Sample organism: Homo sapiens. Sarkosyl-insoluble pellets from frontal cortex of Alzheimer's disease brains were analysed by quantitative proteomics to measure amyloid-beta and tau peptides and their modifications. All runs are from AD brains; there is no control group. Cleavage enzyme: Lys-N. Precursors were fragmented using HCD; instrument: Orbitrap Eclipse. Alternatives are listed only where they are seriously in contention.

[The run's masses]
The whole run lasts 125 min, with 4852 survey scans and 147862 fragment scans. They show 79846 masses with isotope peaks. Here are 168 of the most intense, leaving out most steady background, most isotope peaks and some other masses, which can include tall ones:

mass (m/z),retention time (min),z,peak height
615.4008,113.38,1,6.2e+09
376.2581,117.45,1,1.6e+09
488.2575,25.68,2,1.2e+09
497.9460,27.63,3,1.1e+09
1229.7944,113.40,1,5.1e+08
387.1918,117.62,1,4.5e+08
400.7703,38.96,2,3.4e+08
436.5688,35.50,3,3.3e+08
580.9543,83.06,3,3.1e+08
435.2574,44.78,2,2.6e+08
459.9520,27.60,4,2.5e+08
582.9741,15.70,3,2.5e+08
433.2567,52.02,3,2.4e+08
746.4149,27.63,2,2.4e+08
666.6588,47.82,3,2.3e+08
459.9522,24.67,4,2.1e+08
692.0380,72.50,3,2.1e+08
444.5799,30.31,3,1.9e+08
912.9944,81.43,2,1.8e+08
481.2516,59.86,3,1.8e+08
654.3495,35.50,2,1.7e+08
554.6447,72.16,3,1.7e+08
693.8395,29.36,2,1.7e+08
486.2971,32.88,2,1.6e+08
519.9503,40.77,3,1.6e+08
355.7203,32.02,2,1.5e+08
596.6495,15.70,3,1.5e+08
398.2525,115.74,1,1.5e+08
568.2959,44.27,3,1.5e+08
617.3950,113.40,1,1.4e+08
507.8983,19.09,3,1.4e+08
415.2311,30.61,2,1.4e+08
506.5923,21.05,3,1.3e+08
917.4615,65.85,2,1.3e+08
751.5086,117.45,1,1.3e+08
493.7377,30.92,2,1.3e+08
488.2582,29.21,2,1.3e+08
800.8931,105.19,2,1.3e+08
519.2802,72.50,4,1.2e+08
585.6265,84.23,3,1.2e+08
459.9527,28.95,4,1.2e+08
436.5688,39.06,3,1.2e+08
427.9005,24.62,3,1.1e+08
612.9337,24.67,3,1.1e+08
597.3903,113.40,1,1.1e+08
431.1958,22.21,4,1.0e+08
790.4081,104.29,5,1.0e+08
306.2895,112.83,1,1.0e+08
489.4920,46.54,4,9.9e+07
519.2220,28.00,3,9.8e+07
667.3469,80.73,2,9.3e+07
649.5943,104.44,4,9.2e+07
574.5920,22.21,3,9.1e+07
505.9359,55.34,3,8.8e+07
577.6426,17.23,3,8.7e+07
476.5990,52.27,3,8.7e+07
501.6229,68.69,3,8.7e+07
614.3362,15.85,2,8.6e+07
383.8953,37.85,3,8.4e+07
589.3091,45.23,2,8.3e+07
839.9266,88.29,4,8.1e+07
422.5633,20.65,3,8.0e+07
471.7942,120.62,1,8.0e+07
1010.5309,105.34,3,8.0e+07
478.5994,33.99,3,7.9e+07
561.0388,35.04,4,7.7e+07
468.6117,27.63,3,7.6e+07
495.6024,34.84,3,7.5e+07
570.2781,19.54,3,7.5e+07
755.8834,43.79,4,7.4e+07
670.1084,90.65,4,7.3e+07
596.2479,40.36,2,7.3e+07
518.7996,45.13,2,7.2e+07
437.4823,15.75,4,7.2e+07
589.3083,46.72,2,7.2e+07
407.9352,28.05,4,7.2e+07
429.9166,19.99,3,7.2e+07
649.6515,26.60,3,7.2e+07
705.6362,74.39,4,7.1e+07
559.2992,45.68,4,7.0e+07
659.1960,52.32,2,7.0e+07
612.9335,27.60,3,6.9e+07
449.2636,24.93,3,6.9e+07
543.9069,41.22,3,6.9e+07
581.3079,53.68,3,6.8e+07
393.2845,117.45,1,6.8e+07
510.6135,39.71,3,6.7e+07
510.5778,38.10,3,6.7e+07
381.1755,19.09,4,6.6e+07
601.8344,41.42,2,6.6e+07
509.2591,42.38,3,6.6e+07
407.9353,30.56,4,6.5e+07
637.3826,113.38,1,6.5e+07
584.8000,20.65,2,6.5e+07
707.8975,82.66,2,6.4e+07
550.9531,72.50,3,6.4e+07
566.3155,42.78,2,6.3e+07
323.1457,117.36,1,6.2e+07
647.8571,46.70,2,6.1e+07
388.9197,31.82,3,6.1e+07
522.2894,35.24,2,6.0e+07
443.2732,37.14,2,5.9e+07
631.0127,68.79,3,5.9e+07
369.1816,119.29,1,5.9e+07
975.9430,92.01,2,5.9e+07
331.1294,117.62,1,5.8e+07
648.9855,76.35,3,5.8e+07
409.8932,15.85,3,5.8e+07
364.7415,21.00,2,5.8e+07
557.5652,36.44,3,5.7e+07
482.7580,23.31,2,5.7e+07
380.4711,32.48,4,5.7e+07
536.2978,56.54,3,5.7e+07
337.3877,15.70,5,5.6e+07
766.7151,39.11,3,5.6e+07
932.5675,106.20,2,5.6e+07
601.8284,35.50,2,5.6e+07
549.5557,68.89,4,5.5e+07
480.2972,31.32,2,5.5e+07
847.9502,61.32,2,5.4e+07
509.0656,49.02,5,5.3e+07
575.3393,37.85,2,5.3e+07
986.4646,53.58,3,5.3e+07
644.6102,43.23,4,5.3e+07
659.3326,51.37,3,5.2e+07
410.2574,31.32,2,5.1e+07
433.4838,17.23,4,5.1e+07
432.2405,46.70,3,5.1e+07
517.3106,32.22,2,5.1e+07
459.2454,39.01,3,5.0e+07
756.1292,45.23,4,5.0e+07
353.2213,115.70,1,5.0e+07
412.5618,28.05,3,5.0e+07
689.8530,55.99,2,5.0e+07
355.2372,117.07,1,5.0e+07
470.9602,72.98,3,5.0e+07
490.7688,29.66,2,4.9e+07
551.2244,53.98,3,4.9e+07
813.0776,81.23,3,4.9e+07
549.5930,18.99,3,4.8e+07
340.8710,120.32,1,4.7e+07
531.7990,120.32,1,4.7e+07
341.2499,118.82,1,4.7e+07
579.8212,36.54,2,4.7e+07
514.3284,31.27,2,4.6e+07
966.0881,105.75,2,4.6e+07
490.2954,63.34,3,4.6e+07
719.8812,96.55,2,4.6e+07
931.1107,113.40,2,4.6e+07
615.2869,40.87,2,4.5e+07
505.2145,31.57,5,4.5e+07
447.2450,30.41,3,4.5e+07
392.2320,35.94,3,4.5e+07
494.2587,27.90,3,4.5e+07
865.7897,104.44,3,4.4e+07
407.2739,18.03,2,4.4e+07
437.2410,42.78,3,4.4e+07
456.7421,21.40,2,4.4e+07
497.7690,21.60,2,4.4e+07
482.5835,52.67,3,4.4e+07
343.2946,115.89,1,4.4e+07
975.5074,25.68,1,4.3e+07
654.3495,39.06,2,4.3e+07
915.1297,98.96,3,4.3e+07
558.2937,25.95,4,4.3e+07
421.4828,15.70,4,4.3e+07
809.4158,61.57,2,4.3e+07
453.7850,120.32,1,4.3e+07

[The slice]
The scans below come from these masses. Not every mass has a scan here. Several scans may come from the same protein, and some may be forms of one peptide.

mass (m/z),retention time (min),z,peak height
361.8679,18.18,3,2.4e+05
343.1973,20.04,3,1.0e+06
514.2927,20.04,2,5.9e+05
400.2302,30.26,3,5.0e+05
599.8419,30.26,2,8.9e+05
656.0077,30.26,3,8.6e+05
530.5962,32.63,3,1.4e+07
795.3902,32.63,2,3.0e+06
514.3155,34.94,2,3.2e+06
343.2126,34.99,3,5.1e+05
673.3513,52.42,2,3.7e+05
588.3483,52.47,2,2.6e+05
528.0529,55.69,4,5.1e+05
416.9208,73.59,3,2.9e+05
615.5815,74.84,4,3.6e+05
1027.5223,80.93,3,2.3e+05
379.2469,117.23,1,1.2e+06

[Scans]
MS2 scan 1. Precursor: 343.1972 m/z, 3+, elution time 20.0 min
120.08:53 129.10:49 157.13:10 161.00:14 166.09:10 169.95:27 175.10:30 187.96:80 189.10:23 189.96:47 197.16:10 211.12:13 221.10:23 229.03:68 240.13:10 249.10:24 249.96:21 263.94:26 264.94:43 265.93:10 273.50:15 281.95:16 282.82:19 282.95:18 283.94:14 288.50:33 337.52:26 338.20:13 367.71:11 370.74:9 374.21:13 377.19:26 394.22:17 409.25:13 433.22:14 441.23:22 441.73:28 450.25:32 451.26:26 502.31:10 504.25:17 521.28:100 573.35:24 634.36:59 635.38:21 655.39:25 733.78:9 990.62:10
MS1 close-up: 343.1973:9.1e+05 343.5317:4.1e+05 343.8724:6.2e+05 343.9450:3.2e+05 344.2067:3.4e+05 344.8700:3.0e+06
Possible sequences:
#1 KQHLARQF	95%
What each peak is:
m/z 120.08: b2-H2O^2
m/z 166.09: y1
m/z 189.10: b3-NH3^2
m/z 240.13: b2-NH3
m/z 337.52: precursor-NH3^3
m/z 377.19: b3-NH3
m/z 394.22: b3
m/z 433.22: y3-NH3
m/z 441.73: y7-NH3^2
m/z 450.25: y3
m/z 504.25: y4-NH3
m/z 521.28: y4
m/z 634.36: y5

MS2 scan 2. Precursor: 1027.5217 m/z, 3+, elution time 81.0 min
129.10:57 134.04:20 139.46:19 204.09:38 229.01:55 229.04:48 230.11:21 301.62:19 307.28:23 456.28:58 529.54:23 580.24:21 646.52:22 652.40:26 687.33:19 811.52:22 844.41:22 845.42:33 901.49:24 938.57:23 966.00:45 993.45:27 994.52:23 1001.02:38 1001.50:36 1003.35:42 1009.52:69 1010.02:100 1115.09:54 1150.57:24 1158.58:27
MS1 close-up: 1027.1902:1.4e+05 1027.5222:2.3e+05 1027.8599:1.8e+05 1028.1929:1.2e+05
Possible sequences:
#1 KVIDPVTGKPC[+57.0215]AGTTYLESPLSSETTQLS picked at isotope +1	60%
#2 something else	40%
What each peak is:
m/z 230.11: AGT internal
m/z 456.28: b4
m/z 652.40: b6
m/z 901.49: b17^2
m/z 938.57: b9
m/z 966.00: b18^2
m/z 1001.02: b19-NH3^2
m/z 1009.52: b19^2
m/z 1010.02: b19^2 iso1

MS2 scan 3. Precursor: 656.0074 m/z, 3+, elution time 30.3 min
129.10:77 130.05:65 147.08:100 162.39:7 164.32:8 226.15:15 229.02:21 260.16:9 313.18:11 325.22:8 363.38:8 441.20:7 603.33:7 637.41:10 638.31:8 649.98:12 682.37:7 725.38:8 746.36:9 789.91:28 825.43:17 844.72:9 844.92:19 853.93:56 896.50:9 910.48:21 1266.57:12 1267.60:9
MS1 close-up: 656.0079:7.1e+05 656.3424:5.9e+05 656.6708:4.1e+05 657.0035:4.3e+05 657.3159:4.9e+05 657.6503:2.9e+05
Possible sequences:
#1 KSPKPVKPVEDEDEAGLQ	90%
What each peak is:
m/z 130.05: y1-NH3
m/z 147.08: y1
m/z 226.15: PK internal
m/z 260.16: y2
m/z 313.18: b3
m/z 441.20: PVED internal
m/z 637.41: b6
m/z 725.38: b13^2
m/z 789.91: b14^2
m/z 825.43: b15^2
m/z 844.92: b16-H2O^2
m/z 853.93: b16^2
m/z 910.48: b17^2

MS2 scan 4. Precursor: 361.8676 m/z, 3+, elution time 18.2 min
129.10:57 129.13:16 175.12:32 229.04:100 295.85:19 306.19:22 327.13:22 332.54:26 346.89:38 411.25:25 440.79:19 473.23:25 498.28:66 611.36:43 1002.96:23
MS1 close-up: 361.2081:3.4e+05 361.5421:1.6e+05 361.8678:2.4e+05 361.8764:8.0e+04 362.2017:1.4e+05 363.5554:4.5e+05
Possible sequences:
#1 KEGSALSHVR	90%
What each peak is:
m/z 175.12: y1
m/z 306.19: y5^2
m/z 411.25: y3
m/z 473.23: b5
m/z 498.28: y4
m/z 611.36: y5

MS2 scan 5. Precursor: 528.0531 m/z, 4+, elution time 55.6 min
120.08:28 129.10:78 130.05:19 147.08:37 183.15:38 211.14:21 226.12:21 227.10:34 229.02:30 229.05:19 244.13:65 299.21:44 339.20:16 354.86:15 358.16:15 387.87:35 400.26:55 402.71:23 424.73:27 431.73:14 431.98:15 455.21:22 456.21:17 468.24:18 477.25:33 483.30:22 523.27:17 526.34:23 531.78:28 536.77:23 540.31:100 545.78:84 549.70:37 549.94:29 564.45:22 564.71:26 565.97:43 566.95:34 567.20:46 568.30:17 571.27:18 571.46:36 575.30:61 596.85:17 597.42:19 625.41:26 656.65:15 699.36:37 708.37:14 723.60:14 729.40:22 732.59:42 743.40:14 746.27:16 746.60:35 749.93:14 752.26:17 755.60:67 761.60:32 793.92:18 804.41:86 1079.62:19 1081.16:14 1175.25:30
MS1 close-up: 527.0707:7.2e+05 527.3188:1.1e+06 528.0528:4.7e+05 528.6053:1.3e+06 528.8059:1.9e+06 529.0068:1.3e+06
Possible sequences:
#1 KRIQVPIEDILPSKEEKS	90%
What each peak is:
m/z 402.71: y7^2
m/z 526.34: b4
m/z 540.31: b9^2
m/z 596.85: b10^2
m/z 597.42: a5
m/z 625.41: b5
m/z 804.41: y7
m/z 1079.62: b9

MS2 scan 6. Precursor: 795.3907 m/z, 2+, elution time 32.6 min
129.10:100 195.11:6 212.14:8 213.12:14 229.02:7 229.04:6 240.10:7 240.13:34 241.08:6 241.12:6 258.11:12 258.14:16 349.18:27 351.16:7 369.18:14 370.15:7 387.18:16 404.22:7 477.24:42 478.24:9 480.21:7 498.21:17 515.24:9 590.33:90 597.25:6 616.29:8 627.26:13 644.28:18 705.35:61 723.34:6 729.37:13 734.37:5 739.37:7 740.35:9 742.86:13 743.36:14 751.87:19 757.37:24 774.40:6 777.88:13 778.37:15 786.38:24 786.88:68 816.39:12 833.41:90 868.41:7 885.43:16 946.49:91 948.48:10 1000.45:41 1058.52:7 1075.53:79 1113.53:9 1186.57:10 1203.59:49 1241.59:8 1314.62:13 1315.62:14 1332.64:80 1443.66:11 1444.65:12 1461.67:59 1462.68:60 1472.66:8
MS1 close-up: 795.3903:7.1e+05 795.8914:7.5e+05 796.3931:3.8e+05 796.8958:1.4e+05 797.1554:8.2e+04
Possible sequences:
#1 KEEQELQDIQSRS	99%
What each peak is:
m/z 240.13: b2-H2O
m/z 241.12: b2-NH3
m/z 258.11: EQ internal
m/z 258.14: b2
m/z 349.18: y3
m/z 369.18: b3-H2O
m/z 387.18: b3
m/z 477.24: y4
m/z 498.21: b4-NH3
m/z 515.24: b4
m/z 590.33: y5
m/z 616.29: a5
m/z 627.26: b5-NH3
m/z 644.28: b5
m/z 705.35: y6
m/z 739.37: b6-H2O
m/z 740.35: b6-NH3
m/z 742.86: b12^2
m/z 743.36: b12^2 iso1
m/z 757.37: b6
m/z 786.38: precursor-H2O^2
m/z 786.88: precursor-NH3^2
m/z 816.39: y7-NH3
m/z 833.41: y7
m/z 868.41: b7-NH3
m/z 885.43: b7
m/z 946.49: y8
m/z 1000.45: b8
m/z 1058.52: y9-NH3
m/z 1075.53: y9
m/z 1113.53: b9
m/z 1186.57: y10-NH3
m/z 1203.59: y10
m/z 1241.59: b10
m/z 1314.62: y11-H2O
m/z 1315.62: y11-NH3
m/z 1332.64: y11
m/z 1443.66: y12-H2O
m/z 1444.65: y12-NH3
m/z 1461.67: y12
m/z 1462.68: y12 iso1

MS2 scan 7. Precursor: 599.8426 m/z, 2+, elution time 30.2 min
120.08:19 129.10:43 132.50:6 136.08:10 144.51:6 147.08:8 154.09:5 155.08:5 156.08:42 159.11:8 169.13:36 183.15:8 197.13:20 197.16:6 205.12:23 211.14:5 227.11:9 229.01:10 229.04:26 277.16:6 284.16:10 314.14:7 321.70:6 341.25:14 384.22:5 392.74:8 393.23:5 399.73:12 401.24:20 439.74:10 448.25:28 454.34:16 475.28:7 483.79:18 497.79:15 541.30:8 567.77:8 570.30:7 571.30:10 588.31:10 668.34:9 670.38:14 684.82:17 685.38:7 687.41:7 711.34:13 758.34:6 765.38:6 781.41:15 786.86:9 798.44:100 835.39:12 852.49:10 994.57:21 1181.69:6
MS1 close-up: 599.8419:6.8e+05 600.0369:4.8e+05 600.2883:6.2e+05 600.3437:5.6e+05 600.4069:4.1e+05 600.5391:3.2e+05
Possible sequences:
#1 KGKGGEIQPVSV	90%
What each peak is:
m/z 205.12: y2
m/z 284.16: PVS internal
m/z 399.73: b8^2
m/z 401.24: y4
m/z 439.74: b9-NH3^2
m/z 448.25: b9^2
m/z 497.79: b10^2
m/z 541.30: b11^2
m/z 670.38: b7
m/z 781.41: b8-NH3
m/z 798.44: b8
m/z 994.57: b10

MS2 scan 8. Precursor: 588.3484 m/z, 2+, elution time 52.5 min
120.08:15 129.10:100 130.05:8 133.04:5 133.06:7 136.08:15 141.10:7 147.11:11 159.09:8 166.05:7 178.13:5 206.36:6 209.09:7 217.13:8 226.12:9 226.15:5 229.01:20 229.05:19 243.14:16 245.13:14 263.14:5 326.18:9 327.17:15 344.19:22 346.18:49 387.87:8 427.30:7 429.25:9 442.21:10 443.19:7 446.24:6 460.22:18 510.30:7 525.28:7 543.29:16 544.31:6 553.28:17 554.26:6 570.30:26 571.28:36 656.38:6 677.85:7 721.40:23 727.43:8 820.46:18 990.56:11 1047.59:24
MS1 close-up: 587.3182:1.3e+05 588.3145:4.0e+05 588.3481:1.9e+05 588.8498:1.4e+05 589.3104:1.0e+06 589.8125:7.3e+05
Possible sequences:
#1 KGGLVGFSRALA	90%
What each peak is:
m/z 120.08: imm F
m/z 226.12: b3-NH3
m/z 243.14: b3
m/z 721.40: y7
m/z 820.46: y8
m/z 990.56: y10
m/z 1047.59: y11

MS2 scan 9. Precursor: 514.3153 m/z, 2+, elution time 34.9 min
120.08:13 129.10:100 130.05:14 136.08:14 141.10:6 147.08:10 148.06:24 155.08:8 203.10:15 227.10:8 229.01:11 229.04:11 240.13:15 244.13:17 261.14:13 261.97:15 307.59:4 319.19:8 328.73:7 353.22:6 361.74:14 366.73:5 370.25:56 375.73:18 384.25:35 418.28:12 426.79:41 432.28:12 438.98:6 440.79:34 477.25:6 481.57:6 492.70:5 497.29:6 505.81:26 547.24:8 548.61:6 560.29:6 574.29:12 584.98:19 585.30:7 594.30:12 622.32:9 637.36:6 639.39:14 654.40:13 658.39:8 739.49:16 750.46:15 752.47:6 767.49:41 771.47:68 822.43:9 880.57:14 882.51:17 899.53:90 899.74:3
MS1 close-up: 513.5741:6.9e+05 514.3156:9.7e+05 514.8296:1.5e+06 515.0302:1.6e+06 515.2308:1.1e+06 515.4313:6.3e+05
Possible sequences:
#1 KQLRQLLE	99%
What each peak is:
m/z 130.05: y1-H2O
m/z 148.06: y1
m/z 240.13: b2-NH3
m/z 261.14: y2
m/z 319.19: b5-NH3^2
m/z 353.22: b3-NH3
m/z 375.73: b6-NH3^2
m/z 384.25: b6^2
m/z 432.28: b7-NH3^2
m/z 440.79: b7^2
m/z 505.81: precursor-NH3^2
m/z 654.40: b5
m/z 658.39: y5
m/z 739.49: a6
m/z 750.46: b6-NH3
m/z 767.49: b6
m/z 771.47: y6
m/z 880.57: b7
m/z 882.51: y7-NH3
m/z 899.53: y7

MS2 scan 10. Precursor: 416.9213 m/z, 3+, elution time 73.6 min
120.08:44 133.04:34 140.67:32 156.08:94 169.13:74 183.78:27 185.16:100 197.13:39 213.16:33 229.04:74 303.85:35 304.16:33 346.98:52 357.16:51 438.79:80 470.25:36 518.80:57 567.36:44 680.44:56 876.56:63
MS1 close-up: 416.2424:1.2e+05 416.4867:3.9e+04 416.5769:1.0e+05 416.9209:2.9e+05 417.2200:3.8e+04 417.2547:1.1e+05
Possible sequences:
#1 VLC[+57.0215]PVIGKLLH	99%
What each peak is:
m/z 133.04: imm C(cam)
m/z 156.08: y1
m/z 169.13: PV-CO internal
m/z 185.16: a2
m/z 197.13: PV internal
m/z 213.16: b2
m/z 357.16: C[+57.0215]PV internal
m/z 438.79: y8^2
m/z 470.25: b4
m/z 518.80: y9^2
m/z 567.36: y5
m/z 680.44: y6
m/z 876.56: y8

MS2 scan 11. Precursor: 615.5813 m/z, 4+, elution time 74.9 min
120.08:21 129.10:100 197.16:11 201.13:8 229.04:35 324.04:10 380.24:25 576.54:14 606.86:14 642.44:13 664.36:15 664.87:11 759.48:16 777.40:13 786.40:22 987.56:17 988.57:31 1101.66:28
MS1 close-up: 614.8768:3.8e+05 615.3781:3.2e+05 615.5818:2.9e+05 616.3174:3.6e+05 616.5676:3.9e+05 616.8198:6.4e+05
Possible sequences:
#1 KPIERVLSSTSEEDEPGVVKFL	60%
#2 something else	40%
What each peak is:
m/z 120.08: imm F
m/z 380.24: y7^2
m/z 664.36: b12^2
m/z 759.48: y7
m/z 777.40: b14-H2O^2
m/z 786.40: b14^2

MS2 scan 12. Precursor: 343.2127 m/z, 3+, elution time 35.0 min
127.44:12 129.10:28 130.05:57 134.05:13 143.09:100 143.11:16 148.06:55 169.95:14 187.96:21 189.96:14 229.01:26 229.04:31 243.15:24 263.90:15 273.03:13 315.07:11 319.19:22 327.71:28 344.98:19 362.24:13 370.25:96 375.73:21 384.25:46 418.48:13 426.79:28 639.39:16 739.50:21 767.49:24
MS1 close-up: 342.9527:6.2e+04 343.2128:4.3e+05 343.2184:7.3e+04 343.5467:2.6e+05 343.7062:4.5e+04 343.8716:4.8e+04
Same neutral mass as scan 9, in a different charge state and at about the same time. Recurring here: that scan's b6, b6^2 and y1.
Possible sequences:
#1 KQLRQLLE	85%
#2 KRLQQLIE	15%
Another sequence also explains some of the peaks.
What each peak is (best match):
m/z 130.05: y1-H2O
m/z 148.06: y1
m/z 319.19: b5-NH3^2
m/z 327.71: b5^2
m/z 375.73: b6-NH3^2
m/z 384.25: b6^2
m/z 739.50: a6
m/z 767.49: b6

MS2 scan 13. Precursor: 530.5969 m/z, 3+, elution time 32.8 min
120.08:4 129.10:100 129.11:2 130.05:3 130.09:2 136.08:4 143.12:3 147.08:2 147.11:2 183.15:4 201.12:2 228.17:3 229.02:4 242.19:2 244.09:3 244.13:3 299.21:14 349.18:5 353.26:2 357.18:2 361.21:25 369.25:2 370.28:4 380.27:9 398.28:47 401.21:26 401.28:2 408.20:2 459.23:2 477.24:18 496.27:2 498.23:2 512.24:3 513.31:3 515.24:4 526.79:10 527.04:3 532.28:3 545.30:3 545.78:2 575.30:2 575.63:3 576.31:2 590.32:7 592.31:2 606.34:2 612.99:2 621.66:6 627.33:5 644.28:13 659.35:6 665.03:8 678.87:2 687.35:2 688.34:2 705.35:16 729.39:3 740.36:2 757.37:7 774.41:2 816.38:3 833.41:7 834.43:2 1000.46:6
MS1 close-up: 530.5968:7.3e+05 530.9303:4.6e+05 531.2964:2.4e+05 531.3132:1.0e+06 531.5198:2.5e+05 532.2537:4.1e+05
The same neutral mass as scan 6, at another charge and at about the same time. Recurring here: scan 6's b5, b6, b8, y3, y4, y5, y6 and y7.
Possible sequences:
#1 KEEQELQDIQSRS	99%
What each peak is:
m/z 349.18: y3
m/z 357.18: LQD internal
m/z 408.20: y7-H2O^2
m/z 459.23: y4-H2O
m/z 477.24: y4
m/z 515.24: b4
m/z 590.32: y5
m/z 644.28: b5
m/z 687.35: y6-H2O
m/z 705.35: y6
m/z 757.37: b6
m/z 816.38: y7-NH3
m/z 833.41: y7
m/z 1000.46: b8

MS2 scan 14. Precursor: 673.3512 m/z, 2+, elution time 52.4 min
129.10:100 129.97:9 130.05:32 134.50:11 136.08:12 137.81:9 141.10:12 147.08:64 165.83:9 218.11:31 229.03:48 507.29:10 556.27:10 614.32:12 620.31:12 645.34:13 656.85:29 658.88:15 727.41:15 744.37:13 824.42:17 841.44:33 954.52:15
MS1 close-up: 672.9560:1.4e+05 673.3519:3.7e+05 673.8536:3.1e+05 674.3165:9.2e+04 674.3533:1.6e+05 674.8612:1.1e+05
Possible sequences:
#1 KNLEELNISSAQ	90%
What each peak is:
m/z 130.05: y1-NH3
m/z 147.08: y1
m/z 218.11: y2
m/z 614.32: b5
m/z 824.42: b7-NH3
m/z 841.44: b7
m/z 954.52: b8

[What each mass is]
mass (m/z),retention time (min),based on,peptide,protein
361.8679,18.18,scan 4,KEGSALSHVR,LSM12
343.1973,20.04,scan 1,KQHLARQF,OLFM1
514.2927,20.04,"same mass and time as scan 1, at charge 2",KQHLARQF,OLFM1
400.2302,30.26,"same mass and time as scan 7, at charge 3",KGKGGEIQPVSV,HSPE1
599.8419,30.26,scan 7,KGKGGEIQPVSV,HSPE1
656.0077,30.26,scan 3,KSPKPVKPVEDEDEAGLQ,PCDH1
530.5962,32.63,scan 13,KEEQELQDIQSRS,GPM6B
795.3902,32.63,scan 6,KEEQELQDIQSRS,GPM6B
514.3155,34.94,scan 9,KQLRQLLE,OLFM1
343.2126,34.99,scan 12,KQLRQLLE,OLFM1
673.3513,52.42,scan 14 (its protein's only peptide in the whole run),KNLEELNISSAQ,MRPS17 (rests on one peptide)
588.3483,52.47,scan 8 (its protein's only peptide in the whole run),KGGLVGFSRALA,CBR4 (rests on one peptide)
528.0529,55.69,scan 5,KRIQVPIEDILPSKEEKS,NCOA7
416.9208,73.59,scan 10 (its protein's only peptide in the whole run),VLC[+57.0215]PVIGKLLH,ASMTL (rests on one peptide)
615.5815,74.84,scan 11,KPIERVLSSTSEEDEPGVVKFL (uncertain),"NCOA7, if the peptide is right"
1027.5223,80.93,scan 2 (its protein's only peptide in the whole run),KVIDPVTGKPC[+57.0215]AGTTYLESPLSSETTQLS picked at isotope +1 (uncertain),"MRPS17, if the peptide is right (rests on one peptide)"
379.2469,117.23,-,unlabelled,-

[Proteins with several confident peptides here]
- Scans 1, 9 and 12: 2 peptides of Noelin (OLFM1, Q99784). These scans cover residues 92-99 and 144-151 of its 485 residues.